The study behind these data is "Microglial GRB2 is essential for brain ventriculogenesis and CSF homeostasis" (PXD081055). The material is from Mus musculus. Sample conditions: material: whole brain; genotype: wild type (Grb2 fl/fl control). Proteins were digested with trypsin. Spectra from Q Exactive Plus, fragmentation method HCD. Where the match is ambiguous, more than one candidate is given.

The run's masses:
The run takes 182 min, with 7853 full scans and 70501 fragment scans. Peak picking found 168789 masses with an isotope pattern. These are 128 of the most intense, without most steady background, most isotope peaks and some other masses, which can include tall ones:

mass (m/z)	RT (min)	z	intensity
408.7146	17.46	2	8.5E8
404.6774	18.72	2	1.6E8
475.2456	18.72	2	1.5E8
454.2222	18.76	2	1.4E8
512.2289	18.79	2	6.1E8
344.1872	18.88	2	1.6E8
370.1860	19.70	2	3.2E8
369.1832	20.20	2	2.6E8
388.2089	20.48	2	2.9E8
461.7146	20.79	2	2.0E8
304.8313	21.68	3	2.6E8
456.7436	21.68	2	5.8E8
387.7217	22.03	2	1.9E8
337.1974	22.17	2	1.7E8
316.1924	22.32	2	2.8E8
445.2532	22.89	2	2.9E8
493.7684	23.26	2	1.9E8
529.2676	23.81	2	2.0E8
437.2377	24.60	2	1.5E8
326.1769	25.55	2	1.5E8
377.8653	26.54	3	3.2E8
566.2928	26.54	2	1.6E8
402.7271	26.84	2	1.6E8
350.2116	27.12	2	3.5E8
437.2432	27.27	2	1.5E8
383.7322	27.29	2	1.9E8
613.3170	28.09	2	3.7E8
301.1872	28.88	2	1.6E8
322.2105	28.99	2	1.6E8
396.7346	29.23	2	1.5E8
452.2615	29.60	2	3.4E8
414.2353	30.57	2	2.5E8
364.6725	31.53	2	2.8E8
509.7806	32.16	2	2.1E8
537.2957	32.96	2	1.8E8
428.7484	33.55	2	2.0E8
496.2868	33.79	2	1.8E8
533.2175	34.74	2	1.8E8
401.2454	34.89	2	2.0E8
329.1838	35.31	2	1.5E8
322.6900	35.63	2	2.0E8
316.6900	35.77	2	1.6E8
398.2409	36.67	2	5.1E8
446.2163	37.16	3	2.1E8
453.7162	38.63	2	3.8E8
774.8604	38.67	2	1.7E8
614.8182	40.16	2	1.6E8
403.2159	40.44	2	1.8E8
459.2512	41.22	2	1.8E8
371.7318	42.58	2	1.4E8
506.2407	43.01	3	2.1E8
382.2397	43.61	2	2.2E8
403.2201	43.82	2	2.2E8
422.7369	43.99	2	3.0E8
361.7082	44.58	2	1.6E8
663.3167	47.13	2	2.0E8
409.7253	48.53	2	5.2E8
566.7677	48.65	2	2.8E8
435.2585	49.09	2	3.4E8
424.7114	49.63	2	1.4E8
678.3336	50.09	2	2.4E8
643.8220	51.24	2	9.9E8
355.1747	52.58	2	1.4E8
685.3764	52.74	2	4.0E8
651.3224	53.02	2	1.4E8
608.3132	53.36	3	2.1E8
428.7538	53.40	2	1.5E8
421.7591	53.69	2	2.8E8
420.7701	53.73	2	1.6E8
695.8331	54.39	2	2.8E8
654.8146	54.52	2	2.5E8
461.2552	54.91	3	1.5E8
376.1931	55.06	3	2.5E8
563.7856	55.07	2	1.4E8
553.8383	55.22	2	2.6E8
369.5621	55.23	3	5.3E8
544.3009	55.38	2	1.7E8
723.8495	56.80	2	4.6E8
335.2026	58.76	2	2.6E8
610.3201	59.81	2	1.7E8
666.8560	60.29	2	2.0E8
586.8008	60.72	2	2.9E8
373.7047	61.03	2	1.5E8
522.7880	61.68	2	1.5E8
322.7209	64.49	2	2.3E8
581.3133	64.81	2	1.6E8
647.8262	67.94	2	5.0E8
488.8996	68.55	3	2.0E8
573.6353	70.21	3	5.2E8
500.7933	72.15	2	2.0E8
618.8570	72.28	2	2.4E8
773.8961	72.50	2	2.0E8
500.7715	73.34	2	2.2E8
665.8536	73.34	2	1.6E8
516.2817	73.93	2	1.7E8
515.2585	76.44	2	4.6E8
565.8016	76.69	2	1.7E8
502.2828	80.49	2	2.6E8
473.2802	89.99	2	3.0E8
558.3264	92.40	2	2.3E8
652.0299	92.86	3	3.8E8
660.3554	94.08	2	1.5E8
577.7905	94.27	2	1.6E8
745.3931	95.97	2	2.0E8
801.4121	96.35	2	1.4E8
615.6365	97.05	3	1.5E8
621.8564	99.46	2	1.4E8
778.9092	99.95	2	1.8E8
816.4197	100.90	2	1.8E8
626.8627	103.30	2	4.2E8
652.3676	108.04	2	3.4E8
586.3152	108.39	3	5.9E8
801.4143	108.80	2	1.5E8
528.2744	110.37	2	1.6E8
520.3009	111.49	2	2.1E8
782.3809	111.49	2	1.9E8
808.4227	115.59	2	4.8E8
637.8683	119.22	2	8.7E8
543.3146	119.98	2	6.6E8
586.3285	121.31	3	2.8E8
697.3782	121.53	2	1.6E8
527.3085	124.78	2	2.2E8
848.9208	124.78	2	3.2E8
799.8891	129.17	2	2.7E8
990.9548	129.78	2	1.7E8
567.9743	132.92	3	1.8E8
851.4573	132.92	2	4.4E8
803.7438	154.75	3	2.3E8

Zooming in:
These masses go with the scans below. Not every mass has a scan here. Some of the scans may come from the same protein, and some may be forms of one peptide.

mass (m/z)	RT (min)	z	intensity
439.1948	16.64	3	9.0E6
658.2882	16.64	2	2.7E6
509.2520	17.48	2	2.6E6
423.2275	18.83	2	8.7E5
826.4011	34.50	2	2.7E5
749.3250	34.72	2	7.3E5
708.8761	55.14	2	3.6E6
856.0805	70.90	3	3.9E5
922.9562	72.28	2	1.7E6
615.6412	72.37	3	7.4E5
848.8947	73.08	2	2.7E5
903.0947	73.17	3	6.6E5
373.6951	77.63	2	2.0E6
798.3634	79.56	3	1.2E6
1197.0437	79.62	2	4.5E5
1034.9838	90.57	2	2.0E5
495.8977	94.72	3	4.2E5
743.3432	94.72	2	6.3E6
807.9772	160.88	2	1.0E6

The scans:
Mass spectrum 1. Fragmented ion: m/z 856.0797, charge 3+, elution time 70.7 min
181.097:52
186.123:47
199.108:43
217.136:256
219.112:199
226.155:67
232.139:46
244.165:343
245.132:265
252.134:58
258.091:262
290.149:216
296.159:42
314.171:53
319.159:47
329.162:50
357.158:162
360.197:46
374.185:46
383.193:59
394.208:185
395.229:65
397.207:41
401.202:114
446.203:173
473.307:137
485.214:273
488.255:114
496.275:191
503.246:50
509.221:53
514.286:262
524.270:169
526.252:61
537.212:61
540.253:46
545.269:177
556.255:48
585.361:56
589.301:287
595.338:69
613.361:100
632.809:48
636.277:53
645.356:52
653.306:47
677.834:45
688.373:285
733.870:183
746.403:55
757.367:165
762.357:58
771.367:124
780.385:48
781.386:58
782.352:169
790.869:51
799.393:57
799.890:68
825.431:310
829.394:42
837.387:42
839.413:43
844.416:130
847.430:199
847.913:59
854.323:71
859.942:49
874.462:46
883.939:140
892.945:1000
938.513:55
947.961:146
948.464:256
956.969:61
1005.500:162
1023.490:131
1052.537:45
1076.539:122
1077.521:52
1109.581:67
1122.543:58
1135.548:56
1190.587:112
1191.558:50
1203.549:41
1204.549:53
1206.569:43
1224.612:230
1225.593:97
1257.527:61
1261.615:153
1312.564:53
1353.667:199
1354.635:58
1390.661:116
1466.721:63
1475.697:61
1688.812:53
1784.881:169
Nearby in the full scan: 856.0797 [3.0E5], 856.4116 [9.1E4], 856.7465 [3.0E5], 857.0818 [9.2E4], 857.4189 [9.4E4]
Proposed sequence: EPAPC[Carbamidomethyl]VQPPTVEANAMQTGDKTPK (prob. 0.99)
From: Breast carcinoma-amplified sequence 1 homolog (Bcas1, Q80YN3)
Ion assignments:
244.165	y2
473.307	y4
645.356	y6
746.403	y7
874.462	y8
1005.500	y9
1076.539	y10
1190.587	y11
1261.615	y12
1390.661	y13
844.416	y16(2+)
1784.881	y17
892.945	y17(2+)
956.969	y18(2+)
782.352	b7
226.155	y2-H2O
883.939	y17-H2O(2+)
947.961	y18-H2O(2+)
948.464	y18-NH3(2+)
537.212	b5-H2O
636.277	b6-H2O
199.108	a2
296.159	int(PPT)
357.158	int(PC[Carbamidomethyl]V)
395.229	int(PPTV)
401.202	int(TVEA)
485.214	int(PC[Carbamidomethyl]VQ)
524.270	int(PPTVE)
653.306	int(PAPC[Carbamidomethyl]VQ)

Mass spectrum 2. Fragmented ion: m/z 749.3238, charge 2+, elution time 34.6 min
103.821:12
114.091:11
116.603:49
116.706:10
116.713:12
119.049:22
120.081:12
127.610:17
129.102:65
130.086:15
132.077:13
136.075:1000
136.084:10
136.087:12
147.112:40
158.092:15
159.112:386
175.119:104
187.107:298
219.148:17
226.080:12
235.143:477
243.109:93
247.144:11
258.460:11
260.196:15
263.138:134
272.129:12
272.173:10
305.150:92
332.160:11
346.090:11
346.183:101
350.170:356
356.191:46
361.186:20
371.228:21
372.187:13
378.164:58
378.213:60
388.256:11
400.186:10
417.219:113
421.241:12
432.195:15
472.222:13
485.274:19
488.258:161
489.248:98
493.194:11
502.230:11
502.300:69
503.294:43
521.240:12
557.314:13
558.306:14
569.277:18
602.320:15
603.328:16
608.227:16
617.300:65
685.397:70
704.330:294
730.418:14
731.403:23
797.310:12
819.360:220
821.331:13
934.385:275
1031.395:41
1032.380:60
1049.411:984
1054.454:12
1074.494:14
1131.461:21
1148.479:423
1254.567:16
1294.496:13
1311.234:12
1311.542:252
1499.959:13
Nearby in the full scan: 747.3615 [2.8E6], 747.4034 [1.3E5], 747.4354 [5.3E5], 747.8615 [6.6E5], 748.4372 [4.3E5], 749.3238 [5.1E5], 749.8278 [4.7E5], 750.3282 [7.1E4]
Proposed sequence: SVYVDDDSEAAGNR (prob. 0.99)
From: Adhesion G protein-coupled receptor L1 (Adgrl1, Q80TR1)
Ion assignments:
175.119	y1
346.183	y3
417.219	y4
488.258	y5
617.300	y6
704.330	y7
819.360	y8
934.385	y9
1049.411	y10
1148.479	y11
1311.542	y12
187.107	b2
350.170	b3
158.092	y1-NH3
1031.395	y10-H2O
1032.380	y10-NH3
1131.461	y11-NH3
332.160	b3-H2O
159.112	a2
235.143	int(VY-CO)
243.109	int(AGN)
263.138	int(VY)
346.090	int(DDD)
378.164	int(YVD)
493.194	int(YVDD)
136.075	immonium Y

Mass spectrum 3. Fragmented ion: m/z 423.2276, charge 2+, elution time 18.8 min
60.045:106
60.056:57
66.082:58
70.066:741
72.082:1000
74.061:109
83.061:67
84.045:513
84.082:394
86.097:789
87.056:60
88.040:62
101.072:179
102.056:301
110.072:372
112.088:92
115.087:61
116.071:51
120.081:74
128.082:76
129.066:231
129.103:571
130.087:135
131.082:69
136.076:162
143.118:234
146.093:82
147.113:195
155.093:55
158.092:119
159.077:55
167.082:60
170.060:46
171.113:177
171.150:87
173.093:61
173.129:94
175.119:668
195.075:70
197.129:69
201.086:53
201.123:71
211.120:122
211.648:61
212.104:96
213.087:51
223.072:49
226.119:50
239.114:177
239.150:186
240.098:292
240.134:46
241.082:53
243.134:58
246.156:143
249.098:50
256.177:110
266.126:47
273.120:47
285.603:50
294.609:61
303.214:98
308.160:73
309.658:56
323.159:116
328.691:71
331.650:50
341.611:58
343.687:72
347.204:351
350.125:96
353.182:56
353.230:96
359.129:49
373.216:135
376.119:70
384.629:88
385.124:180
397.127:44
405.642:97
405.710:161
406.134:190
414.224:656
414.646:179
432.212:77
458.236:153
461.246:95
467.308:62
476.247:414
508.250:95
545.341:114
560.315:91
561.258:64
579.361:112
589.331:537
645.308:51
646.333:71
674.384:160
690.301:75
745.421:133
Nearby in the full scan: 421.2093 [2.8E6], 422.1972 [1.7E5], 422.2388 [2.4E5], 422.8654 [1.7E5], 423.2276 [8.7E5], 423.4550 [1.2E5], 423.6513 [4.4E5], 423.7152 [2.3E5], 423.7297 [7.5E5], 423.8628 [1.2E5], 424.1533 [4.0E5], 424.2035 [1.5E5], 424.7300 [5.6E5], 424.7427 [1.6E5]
Proposed sequence: QQLETAR (prob. 0.99)
From: E3 ubiquitin-protein ligase KCMF1 (Kcmf1, Q80UY2)
Ion assignments:
175.119	y1
246.156	y2
347.204	y3
476.247	y4
589.331	y5
158.092	y1-NH3
458.236	y4-H2O
239.114	b2-H2O
240.098	b2-NH3
353.182	b3-NH3
101.072	a1
414.224	parent-H2O(2+)
74.061	immonium T
84.045	immonium E-H2O
86.097	immonium L/I
102.056	immonium E
112.088	immonium R-NH3

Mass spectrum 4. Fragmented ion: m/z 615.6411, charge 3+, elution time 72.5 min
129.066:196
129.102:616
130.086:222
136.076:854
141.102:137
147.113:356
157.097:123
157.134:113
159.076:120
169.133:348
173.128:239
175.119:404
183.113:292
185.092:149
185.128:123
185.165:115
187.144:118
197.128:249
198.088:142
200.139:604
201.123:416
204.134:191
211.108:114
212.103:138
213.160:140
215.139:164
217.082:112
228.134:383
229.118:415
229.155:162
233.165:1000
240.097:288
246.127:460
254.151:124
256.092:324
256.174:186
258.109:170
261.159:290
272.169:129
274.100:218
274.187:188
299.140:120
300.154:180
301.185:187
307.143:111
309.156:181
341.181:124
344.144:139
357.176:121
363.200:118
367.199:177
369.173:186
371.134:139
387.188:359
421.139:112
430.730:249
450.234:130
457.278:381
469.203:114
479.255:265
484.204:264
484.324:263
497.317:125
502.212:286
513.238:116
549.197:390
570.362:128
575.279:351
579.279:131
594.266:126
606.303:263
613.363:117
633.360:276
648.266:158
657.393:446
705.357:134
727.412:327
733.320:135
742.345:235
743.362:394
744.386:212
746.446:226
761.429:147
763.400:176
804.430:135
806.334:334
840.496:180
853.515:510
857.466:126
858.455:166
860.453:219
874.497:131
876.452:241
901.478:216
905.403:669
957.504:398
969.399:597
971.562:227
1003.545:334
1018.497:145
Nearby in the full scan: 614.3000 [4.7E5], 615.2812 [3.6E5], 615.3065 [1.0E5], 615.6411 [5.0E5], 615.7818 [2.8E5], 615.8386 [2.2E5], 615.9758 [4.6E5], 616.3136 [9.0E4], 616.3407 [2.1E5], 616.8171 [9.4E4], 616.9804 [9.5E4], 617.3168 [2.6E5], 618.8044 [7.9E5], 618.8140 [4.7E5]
Proposed sequence: M[Oxidation]SDAQVQTDPVSIGPVGK (prob. 0.90)
From: Breast carcinoma-amplified sequence 1 homolog (Bcas1, Q80YN3)
Ion assignments:
147.113	y1
204.134	y2
457.278	y5
570.362	y6
657.393	y7
853.515	y9
421.139	b4
549.197	b5
648.266	b6
129.102	y1-H2O
130.086	y1-NH3

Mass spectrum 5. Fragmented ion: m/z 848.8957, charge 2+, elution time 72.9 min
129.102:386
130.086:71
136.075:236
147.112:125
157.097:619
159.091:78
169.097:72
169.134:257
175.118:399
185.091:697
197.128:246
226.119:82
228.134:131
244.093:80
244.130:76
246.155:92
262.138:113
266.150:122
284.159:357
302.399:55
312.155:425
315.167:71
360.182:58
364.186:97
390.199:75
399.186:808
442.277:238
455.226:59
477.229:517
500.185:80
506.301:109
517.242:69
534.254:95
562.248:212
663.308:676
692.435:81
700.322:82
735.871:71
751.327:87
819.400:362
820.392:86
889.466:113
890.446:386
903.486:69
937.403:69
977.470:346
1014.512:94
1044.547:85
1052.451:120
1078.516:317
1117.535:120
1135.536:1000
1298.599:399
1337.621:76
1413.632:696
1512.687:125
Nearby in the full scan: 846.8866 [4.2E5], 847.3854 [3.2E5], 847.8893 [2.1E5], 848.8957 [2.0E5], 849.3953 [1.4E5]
Proposed sequence: SPVDYGTSAGVWSQDK (prob. 0.99)
From: YTH domain-containing family protein 1 (Ythdf1, P59326)
Ion assignments:
147.112	y1
262.138	y2
390.199	y3
477.229	y4
663.308	y5
819.400	y7
890.446	y8
977.470	y9
1078.516	y10
1135.536	y11
1298.599	y12
1413.632	y13
1512.687	y14
185.091	b2
284.159	b3
399.186	b4
562.248	b5
129.102	y1-H2O
130.086	y1-NH3
244.130	y2-H2O
1117.535	y11-H2O
266.150	b3-H2O
157.097	a2
534.254	a5
169.134	int(PV-CO)
197.128	int(PV)
228.134	int(AGV)
244.093	int(QD)
312.155	int(PVD)
315.167	int(SAGV)
136.075	immonium Y
159.091	immonium W

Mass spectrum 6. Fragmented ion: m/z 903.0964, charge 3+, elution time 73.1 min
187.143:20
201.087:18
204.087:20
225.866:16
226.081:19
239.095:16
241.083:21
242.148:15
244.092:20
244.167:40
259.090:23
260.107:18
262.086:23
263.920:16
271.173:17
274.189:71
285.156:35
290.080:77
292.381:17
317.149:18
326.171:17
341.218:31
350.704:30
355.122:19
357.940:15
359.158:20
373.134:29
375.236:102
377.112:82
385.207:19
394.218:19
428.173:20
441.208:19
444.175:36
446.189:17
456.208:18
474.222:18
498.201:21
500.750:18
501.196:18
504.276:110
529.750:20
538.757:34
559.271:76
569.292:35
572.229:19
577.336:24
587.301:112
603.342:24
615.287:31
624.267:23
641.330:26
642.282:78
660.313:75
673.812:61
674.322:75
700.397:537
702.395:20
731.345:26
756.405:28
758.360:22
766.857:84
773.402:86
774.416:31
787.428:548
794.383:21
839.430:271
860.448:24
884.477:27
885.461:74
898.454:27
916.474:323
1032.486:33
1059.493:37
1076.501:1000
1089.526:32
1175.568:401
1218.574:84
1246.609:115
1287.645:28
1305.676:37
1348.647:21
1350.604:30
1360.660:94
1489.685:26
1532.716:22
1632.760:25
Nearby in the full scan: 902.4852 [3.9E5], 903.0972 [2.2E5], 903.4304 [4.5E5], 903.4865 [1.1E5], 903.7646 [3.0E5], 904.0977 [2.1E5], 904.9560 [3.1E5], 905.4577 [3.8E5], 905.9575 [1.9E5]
Proposed sequence: SVKEDTLSTGAEENAVC[Carbamidomethyl]ESPVETVR (prob. 0.99)
From: Breast carcinoma-amplified sequence 1 homolog (Bcas1, Q80YN3)
Ion assignments:
274.189	y2
375.236	y3
504.276	y4
603.342	y5
700.397	y6
350.704	y6(2+)
787.428	y7
394.218	y7(2+)
916.474	y8
1076.501	y9
538.757	y9(2+)
1175.568	y10
1246.609	y11
1360.660	y12
1489.685	y13
559.271	b5
660.313	b6
773.402	b7
860.448	b8
1089.526	b11
1218.574	b12
674.322	b13(2+)
731.345	b14(2+)
1532.716	b15
766.857	b15(2+)
385.207	y7-H2O(2+)
898.454	y8-H2O
1059.493	y9-NH3
529.750	y9-H2O(2+)
615.287	y11-NH3(2+)
500.750	b10-H2O(2+)
201.087	int(AE)
226.081	int(EN-H2O)
241.083	int(EE-H2O)
244.092	int(EN)
259.090	int(EE)
260.107	int(VC[Carbamidomethyl])
262.086	int(C[Carbamidomethyl]E-CO)
285.156	int(NAV)
290.080	int(C[Carbamidomethyl]E)
326.171	int(PVE)
355.122	int(EEN-H2O)
359.158	int(TGAE)
373.134	int(EEN)
377.112	int(C[Carbamidomethyl]ES)
444.175	int(AEEN)
474.222	int(KEDT)

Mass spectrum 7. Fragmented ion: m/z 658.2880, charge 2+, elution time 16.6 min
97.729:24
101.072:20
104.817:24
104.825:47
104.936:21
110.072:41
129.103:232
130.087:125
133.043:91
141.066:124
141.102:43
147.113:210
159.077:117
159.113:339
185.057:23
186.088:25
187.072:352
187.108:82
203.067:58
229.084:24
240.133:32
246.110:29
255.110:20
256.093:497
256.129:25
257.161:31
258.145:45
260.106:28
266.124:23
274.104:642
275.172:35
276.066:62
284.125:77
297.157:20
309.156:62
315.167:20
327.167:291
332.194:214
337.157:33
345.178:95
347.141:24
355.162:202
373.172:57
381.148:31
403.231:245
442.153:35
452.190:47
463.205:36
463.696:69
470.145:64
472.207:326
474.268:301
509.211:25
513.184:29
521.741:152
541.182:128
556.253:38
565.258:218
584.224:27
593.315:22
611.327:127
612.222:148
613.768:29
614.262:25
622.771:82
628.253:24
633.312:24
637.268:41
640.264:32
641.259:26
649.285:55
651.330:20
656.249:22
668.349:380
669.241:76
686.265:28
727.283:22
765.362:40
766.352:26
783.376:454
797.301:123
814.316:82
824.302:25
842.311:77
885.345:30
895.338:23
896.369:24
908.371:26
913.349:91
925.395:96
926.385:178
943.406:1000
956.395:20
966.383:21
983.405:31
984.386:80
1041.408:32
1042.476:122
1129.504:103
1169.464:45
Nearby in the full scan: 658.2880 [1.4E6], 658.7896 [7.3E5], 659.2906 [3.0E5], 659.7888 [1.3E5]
Proposed sequence: ADSVC[Carbamidomethyl]DGHAAGQK (prob. 0.99)
From: Breast carcinoma-amplified sequence 1 homolog (Bcas1, Q80YN3)
Ion assignments:
147.113	y1
275.172	y2
332.194	y3
403.231	y4
474.268	y5
611.327	y6
668.349	y7
783.376	y8
943.406	y9
472.207	y9(2+)
1042.476	y10
521.741	y10(2+)
1129.504	y11
565.258	y11(2+)
622.771	y12(2+)
187.072	b2
274.104	b3
373.172	b4
842.311	b8
913.349	b9
984.386	b10
1041.408	b11
1169.464	b12
129.103	y1-H2O
130.087	y1-NH3
257.161	y2-H2O
258.145	y2-NH3
315.167	y3-NH3
765.362	y8-H2O
766.352	y8-NH3
925.395	y9-H2O
926.385	y9-NH3
463.205	y9-H2O(2+)
463.696	y9-NH3(2+)
556.253	y11-H2O(2+)
613.768	y12-H2O(2+)
614.262	y12-NH3(2+)
256.093	b3-H2O
355.162	b4-H2O
824.302	b8-H2O
895.338	b9-H2O
966.383	b10-H2O
159.077	a2
246.110	a3
345.178	a4
814.316	a8
956.395	a10
649.285	parent-H2O(2+)
159.113	int(SV-CO)
185.057	int(DS-H2O)
186.088	int(GQ)
187.108	int(SV)
203.067	int(DS)
260.106	int(VC[Carbamidomethyl])
266.124	int(GHA)
276.066	int(C[Carbamidomethyl]D)
347.141	int(SVC[Carbamidomethyl])
470.145	int(C[Carbamidomethyl]DGH)
101.072	immonium Q
110.072	immonium H
133.043	immonium C(cam)

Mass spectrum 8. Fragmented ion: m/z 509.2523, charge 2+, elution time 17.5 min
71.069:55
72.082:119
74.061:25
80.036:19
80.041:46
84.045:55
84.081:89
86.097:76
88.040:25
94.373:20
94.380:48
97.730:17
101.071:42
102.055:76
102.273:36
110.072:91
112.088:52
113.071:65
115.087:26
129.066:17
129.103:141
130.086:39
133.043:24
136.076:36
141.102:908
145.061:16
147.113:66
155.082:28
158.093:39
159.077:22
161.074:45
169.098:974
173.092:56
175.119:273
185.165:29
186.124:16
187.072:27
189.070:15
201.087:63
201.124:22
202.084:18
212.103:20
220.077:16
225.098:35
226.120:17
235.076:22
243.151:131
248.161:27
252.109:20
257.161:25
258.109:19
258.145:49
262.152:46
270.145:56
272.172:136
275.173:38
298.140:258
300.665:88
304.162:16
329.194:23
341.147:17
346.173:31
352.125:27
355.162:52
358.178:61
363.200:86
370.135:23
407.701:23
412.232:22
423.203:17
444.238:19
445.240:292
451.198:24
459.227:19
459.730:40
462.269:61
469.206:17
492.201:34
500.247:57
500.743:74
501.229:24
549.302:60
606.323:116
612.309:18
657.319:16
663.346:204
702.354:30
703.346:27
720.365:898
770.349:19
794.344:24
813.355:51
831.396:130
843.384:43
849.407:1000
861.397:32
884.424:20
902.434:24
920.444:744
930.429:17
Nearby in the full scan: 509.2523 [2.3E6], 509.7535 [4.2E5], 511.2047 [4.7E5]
Proposed sequence: PAEGGGSVTSR (prob. 0.99)
From: Glutamate decarboxylase 2 (Gad2, P48320)
Ion assignments:
175.119	y1
262.152	y2
363.200	y3
462.269	y4
549.302	y5
606.323	y6
663.346	y7
720.365	y8
849.407	y9
920.444	y10
169.098	b2
298.140	b3
355.162	b4
469.206	b6
843.384	b10
158.093	y1-NH3
346.173	y3-NH3
445.240	y4-NH3
702.354	y8-H2O
703.346	y8-NH3
831.396	y9-H2O
902.434	y10-H2O
451.198	b6-H2O
141.102	a2
270.145	a3
500.247	parent-H2O(2+)
500.743	parent-NH3(2+)
145.061	int(GS)
159.077	int(EG-CO)
173.092	int(AE-CO)
187.072	int(EG)
201.087	int(AE)
201.124	int(VT)
202.084	int(GGS)
258.109	int(AEG)
72.082	immonium V
74.061	immonium T
84.045	immonium E-H2O
102.055	immonium E
112.088	immonium R-NH3

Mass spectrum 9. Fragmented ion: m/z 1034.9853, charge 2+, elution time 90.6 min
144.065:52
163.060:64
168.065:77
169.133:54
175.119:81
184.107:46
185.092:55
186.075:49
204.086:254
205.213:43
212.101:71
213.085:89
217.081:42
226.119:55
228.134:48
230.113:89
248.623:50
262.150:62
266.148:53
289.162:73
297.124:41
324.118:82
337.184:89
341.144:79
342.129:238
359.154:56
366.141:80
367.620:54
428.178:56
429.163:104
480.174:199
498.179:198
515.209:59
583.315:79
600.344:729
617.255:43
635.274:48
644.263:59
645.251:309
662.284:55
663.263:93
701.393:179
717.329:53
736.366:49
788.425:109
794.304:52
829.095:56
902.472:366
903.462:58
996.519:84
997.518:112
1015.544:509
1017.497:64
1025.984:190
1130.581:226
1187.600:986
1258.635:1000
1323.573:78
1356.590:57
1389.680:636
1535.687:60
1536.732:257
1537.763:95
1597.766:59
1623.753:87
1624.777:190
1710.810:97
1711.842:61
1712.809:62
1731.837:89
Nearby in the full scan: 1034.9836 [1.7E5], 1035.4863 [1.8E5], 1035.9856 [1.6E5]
Proposed sequence: QTESSFMAGDINSTPTLNR (prob. 0.99)
From: Adhesion G protein-coupled receptor L1 (Adgrl1, Q80TR1)
Ion assignments:
175.119	y1
289.162	y2
600.344	y5
701.393	y6
788.425	y7
902.472	y8
1015.544	y9
1130.581	y10
1187.600	y11
1258.635	y12
1389.680	y13
1536.732	y14
1710.810	y16
230.113	b2
359.154	b3
583.315	y5-NH3
212.101	b2-H2O
213.085	b2-NH3
341.144	b3-H2O
342.129	b3-NH3
428.178	b4-H2O
429.163	b4-NH3
515.209	b5-H2O
662.284	b6-H2O
663.263	b6-NH3
794.304	b7-NH3
1025.984	parent-H2O(2+)
217.081	int(ES)
228.134	int(IN)

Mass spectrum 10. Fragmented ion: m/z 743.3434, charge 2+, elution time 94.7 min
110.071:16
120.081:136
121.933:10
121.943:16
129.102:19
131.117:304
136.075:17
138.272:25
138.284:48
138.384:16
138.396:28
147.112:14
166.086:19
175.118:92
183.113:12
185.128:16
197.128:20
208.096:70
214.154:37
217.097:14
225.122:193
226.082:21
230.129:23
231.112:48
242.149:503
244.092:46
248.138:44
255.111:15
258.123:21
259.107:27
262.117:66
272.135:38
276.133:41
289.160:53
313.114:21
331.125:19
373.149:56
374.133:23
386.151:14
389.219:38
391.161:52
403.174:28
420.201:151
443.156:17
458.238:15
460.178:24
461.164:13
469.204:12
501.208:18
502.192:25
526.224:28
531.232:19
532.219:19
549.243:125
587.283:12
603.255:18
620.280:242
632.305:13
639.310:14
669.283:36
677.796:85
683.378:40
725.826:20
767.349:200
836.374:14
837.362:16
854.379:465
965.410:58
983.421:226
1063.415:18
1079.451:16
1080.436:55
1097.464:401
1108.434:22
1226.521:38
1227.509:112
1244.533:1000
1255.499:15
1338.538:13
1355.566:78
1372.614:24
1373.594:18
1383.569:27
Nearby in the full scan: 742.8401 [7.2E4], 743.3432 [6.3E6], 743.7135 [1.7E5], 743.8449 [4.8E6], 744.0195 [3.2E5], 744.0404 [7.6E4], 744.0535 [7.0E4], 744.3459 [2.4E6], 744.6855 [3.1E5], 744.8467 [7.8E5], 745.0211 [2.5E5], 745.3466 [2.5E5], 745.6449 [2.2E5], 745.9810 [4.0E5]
Proposed sequence: IQFNESFAEMNR (prob. 0.99)
From: Cytochrome c oxidase subunit 4 isoform 1, mitochondrial (Cox4i1, P19783)
Ion assignments:
175.118	y1
289.160	y2
420.201	y3
549.243	y4
620.280	y5
767.349	y6
854.379	y7
983.421	y8
1097.464	y9
1244.533	y10
242.149	b2
389.219	b3
632.305	b5
272.135	y2-NH3
403.174	y3-NH3
531.232	y4-H2O
532.219	y4-NH3
603.255	y5-NH3
836.374	y7-H2O
965.410	y8-H2O
1079.451	y9-H2O
1080.436	y9-NH3
1226.521	y10-H2O
1227.509	y10-NH3
1355.566	y11-NH3
677.796	y11-H2O(2+)
225.122	b2-NH3
214.154	a2
226.082	int(NE-H2O)
244.092	int(NE)
248.138	int(QF-CO)
262.117	int(FN)
276.133	int(QF)
313.114	int(NES-H2O)
331.125	int(NES)
373.149	int(FNE-H2O)
391.161	int(FNE)
120.081	immonium F

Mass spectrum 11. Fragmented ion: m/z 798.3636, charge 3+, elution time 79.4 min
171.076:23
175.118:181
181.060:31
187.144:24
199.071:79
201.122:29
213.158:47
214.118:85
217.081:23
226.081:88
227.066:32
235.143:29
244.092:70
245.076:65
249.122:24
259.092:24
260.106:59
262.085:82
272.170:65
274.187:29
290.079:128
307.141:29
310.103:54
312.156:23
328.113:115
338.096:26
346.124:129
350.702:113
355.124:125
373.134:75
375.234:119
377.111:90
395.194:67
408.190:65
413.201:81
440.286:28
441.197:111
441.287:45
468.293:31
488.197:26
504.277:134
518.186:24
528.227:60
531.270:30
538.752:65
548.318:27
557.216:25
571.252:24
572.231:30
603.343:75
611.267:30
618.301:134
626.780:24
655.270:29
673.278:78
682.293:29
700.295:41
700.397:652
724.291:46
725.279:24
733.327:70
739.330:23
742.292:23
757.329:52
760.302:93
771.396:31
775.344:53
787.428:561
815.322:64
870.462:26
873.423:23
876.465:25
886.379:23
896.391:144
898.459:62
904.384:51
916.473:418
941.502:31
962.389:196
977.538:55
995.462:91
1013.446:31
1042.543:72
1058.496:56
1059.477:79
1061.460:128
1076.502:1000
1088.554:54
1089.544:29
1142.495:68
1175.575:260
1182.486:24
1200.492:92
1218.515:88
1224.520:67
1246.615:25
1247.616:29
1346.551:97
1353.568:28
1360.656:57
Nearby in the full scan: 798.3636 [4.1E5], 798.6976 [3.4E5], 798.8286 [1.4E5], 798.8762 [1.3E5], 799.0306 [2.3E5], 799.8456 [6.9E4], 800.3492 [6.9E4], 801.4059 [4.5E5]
Against scan 6, the neutral mass is about 314.20 Da lighter. Shared peaks include scan 6's y6(2+), y7, y8, y9, y9(2+), y10, y11 and y12. Shifted by that mass: scan 6's b5 to 245.076 (b2 here), b6 to 346.124 (b3 here), b11 to 775.344 (b8 here), b12 to 904.384 (b9 here), b15 to 1218.515 (b12 here).
Proposed sequence: EDTLSTGAEENAVC[Carbamidomethyl]ESPVETVR (prob. 0.99)
From: Breast carcinoma-amplified sequence 1 homolog (Bcas1, Q80YN3)
Ion assignments:
175.118	y1
274.187	y2
375.234	y3
504.277	y4
603.343	y5
700.397	y6
350.702	y6(2+)
787.428	y7
916.473	y8
1076.502	y9
538.752	y9(2+)
1175.575	y10
1246.615	y11
1360.656	y12
245.076	b2
346.124	b3
775.344	b8
904.384	b9
1218.515	b12
898.459	y8-H2O
1058.496	y9-H2O
1059.477	y9-NH3
227.066	b2-H2O
328.113	b3-H2O
441.197	b4-H2O
528.227	b5-H2O
757.329	b8-H2O
886.379	b9-H2O
1200.492	b12-H2O
217.081	a2
201.122	int(LS)
226.081	int(EN-H2O)
244.092	int(EN)
259.092	int(EE)
260.106	int(VC[Carbamidomethyl])
262.085	int(C[Carbamidomethyl]E-CO)
290.079	int(C[Carbamidomethyl]E)
355.124	int(EEN-H2O)
373.134	int(EEN)
377.111	int(C[Carbamidomethyl]ES)
413.201	int(ESPV)
1247.616	y11 13C

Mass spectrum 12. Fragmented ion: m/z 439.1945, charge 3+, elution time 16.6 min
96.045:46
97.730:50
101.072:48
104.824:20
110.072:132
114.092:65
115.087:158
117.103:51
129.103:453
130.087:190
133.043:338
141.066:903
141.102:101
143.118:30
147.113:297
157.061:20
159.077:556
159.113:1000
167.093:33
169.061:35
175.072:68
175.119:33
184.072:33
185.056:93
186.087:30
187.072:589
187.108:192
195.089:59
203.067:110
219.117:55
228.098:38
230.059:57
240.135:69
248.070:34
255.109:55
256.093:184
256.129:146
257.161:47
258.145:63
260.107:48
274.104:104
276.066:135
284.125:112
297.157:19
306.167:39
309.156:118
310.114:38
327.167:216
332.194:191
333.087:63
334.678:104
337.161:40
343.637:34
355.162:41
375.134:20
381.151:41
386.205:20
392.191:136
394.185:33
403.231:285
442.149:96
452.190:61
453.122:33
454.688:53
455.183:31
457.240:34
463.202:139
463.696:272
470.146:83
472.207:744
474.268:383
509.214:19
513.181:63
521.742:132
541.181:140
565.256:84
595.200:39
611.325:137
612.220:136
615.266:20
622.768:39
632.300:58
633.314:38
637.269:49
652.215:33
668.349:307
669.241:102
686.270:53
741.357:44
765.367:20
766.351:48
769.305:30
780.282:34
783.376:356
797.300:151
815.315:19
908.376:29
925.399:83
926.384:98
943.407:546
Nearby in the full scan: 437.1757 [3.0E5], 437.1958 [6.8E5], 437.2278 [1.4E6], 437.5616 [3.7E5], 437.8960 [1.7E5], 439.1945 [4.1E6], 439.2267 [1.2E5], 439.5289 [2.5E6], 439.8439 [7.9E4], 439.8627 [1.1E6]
Same neutral mass as scan 7, in a different charge state and at about the same time. The peaks in common include that scan's y6, y7, y8, y9, y9(2+), y10(2+), y11(2+) and y12(2+).
Proposed sequence: ADSVC[Carbamidomethyl]DGHAAGQK (prob. 0.99)
From: Breast carcinoma-amplified sequence 1 homolog (Bcas1, Q80YN3)
Ion assignments:
147.113	y1
332.194	y3
403.231	y4
474.268	y5
611.325	y6
306.167	y6(2+)
668.349	y7
334.678	y7(2+)
783.376	y8
392.191	y8(2+)
943.407	y9
472.207	y9(2+)
521.742	y10(2+)
565.256	y11(2+)
622.768	y12(2+)
187.072	b2
274.104	b3
129.103	y1-H2O
130.087	y1-NH3
257.161	y2-H2O
258.145	y2-NH3
386.205	y4-NH3
457.240	y5-NH3
765.367	y8-H2O
766.351	y8-NH3
925.399	y9-H2O
926.384	y9-NH3
463.202	y9-H2O(2+)
463.696	y9-NH3(2+)
169.061	b2-H2O
256.093	b3-H2O
355.162	b4-H2O
159.077	a2
159.113	int(SV-CO)
167.093	int(GH-CO)
175.072	int(DS-CO)
185.056	int(DS-H2O)
186.087	int(GQ)
187.108	int(SV)
195.089	int(GH)
203.067	int(DS)
248.070	int(C[Carbamidomethyl]D-CO)
260.107	int(VC[Carbamidomethyl])
276.066	int(C[Carbamidomethyl]D)
310.114	int(DGH)
333.087	int(C[Carbamidomethyl]DG)
337.161	int(GHAA)
375.134	int(VC[Carbamidomethyl]D)
381.151	int(DGHA)
470.146	int(C[Carbamidomethyl]DGH)
101.072	immonium Q
110.072	immonium H
133.043	immonium C(cam)

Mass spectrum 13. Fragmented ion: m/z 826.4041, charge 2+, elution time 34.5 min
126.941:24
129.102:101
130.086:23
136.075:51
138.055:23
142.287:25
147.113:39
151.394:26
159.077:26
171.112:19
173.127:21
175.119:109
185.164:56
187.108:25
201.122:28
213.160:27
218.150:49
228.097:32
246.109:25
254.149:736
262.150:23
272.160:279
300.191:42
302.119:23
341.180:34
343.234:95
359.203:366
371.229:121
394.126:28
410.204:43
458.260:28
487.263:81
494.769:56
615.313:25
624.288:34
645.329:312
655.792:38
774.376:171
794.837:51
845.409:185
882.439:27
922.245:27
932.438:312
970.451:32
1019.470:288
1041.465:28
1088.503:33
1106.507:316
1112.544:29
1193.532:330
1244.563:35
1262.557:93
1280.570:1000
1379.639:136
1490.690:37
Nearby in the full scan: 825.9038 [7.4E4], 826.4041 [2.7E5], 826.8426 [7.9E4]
Proposed sequence: unidentified

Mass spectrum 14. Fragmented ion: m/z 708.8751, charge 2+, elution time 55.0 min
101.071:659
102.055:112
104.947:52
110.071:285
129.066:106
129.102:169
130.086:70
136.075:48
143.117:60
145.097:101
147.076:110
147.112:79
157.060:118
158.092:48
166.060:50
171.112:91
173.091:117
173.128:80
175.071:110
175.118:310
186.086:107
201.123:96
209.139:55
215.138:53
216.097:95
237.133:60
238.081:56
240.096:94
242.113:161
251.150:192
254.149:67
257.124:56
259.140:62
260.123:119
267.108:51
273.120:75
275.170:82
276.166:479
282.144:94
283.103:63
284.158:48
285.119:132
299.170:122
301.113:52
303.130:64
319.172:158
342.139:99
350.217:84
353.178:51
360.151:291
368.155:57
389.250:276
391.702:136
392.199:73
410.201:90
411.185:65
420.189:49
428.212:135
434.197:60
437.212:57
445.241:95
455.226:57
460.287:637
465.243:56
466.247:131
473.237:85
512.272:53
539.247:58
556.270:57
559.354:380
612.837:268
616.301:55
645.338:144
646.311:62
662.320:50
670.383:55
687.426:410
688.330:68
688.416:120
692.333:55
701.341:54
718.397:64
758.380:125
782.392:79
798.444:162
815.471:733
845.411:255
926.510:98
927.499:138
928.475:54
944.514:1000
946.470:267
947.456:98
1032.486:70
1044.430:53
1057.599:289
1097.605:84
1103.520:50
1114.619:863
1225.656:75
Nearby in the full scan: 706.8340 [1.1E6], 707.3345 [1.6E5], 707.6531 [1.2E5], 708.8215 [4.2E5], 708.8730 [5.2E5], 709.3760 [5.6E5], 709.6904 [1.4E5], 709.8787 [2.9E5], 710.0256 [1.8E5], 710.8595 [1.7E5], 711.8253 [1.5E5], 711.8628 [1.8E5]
Proposed sequence: SSQGLEQQVAITR (prob. 0.99)
From: 2-oxoglutarate dehydrogenase-like, mitochondrial (Ogdhl, B2RXT3)
Ion assignments:
175.118	y1
276.166	y2
389.250	y3
460.287	y4
559.354	y5
815.471	y7
944.514	y8
1057.599	y9
1114.619	y10
175.071	b2
303.130	b3
360.151	b4
473.237	b5
158.092	y1-NH3
259.140	y2-NH3
670.383	y6-NH3
798.444	y7-NH3
926.510	y8-H2O
1225.656	y11-NH3
612.837	y11-H2O(2+)
157.060	b2-H2O
285.119	b3-H2O
342.139	b4-H2O
455.226	b5-H2O
147.076	a2
445.241	a5
143.117	int(GL-CO)
171.112	int(GL)
186.086	int(QG)
215.138	int(IT)
216.097	int(SQ)
257.124	int(QQ)
273.120	int(SQG)
299.170	int(QGL)
428.212	int(QGLE)
101.071	immonium Q
102.055	immonium E

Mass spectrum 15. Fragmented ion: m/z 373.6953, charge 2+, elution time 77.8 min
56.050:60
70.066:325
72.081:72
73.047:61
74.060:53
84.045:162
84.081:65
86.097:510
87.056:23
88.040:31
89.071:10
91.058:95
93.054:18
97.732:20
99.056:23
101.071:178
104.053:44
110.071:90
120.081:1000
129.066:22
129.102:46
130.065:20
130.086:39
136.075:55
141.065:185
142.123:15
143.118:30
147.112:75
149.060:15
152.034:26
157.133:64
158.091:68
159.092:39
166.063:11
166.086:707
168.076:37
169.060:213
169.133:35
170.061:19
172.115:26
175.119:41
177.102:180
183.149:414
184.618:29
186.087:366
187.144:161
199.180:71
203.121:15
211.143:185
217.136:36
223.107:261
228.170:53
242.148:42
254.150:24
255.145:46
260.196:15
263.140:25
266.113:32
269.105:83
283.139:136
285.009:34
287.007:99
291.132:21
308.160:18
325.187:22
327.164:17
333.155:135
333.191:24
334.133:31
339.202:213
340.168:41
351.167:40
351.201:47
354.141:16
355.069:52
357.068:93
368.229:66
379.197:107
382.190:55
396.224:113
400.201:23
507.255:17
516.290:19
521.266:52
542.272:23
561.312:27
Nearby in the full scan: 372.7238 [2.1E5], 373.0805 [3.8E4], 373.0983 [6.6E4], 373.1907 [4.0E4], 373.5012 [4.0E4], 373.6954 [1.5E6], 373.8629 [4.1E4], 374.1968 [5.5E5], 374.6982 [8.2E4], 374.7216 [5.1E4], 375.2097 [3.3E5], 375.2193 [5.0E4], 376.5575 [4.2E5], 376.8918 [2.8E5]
Proposed sequence: ANPIQGF (prob. 0.95)
From: Cytochrome c oxidase subunit 4 isoform 1, mitochondrial (Cox4i1, P19783)
Ion assignments:
166.086	y1
223.107	y2
351.167	y3
186.087	b2
283.139	b3
396.224	b4
333.155	y3-H2O
168.076	b2-H2O
169.060	b2-NH3
266.113	b3-NH3
379.197	b4-NH3
507.255	b5-NH3
158.091	a2
255.145	a3
368.229	a4
183.149	int(PI-CO)
211.143	int(PI)
242.148	int(IQ)
325.187	int(NPI)
339.202	int(PIQ)
70.066	immonium P
84.045	immonium Q-NH3
86.097	immonium L/I
87.056	immonium N
101.071	immonium Q
120.081	immonium F

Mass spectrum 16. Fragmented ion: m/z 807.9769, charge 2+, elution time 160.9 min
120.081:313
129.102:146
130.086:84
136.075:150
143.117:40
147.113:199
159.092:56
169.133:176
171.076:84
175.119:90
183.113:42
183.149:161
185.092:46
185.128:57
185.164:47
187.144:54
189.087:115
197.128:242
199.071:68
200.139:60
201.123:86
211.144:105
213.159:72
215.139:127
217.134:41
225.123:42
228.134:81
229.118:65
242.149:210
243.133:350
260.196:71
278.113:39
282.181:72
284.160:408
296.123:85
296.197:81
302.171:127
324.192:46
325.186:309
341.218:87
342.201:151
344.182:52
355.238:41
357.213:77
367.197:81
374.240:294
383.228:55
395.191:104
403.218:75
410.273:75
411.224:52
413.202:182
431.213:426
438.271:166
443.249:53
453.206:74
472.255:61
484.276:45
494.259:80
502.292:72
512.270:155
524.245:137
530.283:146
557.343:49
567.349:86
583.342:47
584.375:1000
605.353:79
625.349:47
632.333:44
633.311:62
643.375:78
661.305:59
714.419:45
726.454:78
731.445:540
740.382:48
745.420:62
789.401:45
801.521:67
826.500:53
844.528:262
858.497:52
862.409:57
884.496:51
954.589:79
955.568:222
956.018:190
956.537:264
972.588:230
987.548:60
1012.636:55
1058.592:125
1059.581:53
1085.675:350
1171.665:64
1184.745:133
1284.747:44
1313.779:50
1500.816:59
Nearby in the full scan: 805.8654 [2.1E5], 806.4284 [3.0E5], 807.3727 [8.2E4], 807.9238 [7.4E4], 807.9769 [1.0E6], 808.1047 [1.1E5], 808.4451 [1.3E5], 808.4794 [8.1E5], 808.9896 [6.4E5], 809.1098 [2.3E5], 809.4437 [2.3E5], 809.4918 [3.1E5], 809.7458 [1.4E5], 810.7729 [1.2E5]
Proposed sequence: STLEVLQLFPINIK (prob. 0.99)
From: E3 ubiquitin-protein ligase UBR4 (Ubr4, A2AN08)
Ion assignments:
147.113	y1
260.196	y2
374.240	y3
584.375	y5
731.445	y6
844.528	y7
972.588	y8
1085.675	y9
1184.745	y10
1313.779	y11
189.087	b2
302.171	b3
431.213	b4
530.283	b5
129.102	y1-H2O
130.086	y1-NH3
357.213	y3-NH3
567.349	y5-NH3
714.419	y6-NH3
955.568	y8-NH3
171.076	b2-H2O
284.160	b3-H2O
413.202	b4-H2O
512.270	b5-H2O
625.349	b6-H2O
403.218	a4
183.149	int(PI-CO)
185.164	int(VL-CO)
187.144	int(TL-CO)
197.128	int(TL-H2O)
200.139	int(IN-CO)
201.123	int(EV-CO)
211.144	int(PI)
213.159	int(VL)
215.139	int(TL)
225.123	int(LE-H2O)
228.134	int(IN)
229.118	int(EV)
242.149	int(LQ)
243.133	int(LE)
324.192	int(LEV-H2O)
325.186	int(PIN)
341.218	int(VLQ)
342.201	int(LEV)
344.182	int(TLE)
438.271	int(PINI)
443.249	int(TLEV)
472.255	int(FPIN)
120.081	immonium F

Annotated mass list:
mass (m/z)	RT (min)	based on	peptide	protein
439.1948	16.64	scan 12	ADSVC[Carbamidomethyl]DGHAAGQK	Bcas1
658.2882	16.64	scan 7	ADSVC[Carbamidomethyl]DGHAAGQK	Bcas1
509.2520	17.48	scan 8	PAEGGGSVTSR	Gad2
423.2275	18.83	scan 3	QQLETAR	Kcmf1
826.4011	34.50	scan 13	unknown	-
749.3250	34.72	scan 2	SVYVDDDSEAAGNR	Adgrl1
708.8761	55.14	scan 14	SSQGLEQQVAITR	Ogdhl
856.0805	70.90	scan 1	EPAPC[Carbamidomethyl]VQPPTVEANAMQTGDKTPK	Bcas1
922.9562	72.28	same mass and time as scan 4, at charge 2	M[Oxidation]SDAQVQTDPVSIGPVGK	Bcas1
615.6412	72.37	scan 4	M[Oxidation]SDAQVQTDPVSIGPVGK	Bcas1
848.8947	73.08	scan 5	SPVDYGTSAGVWSQDK	Ythdf1
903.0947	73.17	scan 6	SVKEDTLSTGAEENAVC[Carbamidomethyl]ESPVETVR	Bcas1
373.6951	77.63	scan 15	ANPIQGF	Cox4i1
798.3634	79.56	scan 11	EDTLSTGAEENAVC[Carbamidomethyl]ESPVETVR	Bcas1
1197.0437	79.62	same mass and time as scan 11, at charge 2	EDTLSTGAEENAVC[Carbamidomethyl]ESPVETVR	Bcas1
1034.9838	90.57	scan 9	QTESSFMAGDINSTPTLNR	Adgrl1
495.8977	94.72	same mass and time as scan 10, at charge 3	IQFNESFAEMNR	Cox4i1
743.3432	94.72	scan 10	IQFNESFAEMNR	Cox4i1
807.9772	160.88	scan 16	STLEVLQLFPINIK	Ubr4

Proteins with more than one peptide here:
- Scans 1, 4, 6, 7, 11 and 12: 5 peptides of Breast carcinoma-amplified sequence 1 homolog (Bcas1, Q80YN3). These scans cover residues 314-326, 425-449, 570-593 and 614-631 of its 633 residues.
- Scans 2 and 9: 2 peptides of Adhesion G protein-coupled receptor L1 (Adgrl1, Q80TR1). These scans cover residues 325-338 and 1154-1172 of its 1466 residues.
- Scans 10 and 15: 2 peptides of Cytochrome c oxidase subunit 4 isoform 1, mitochondrial (Cox4i1, P19783). These scans cover residues 84-95 and 150-156 of its 169 residues.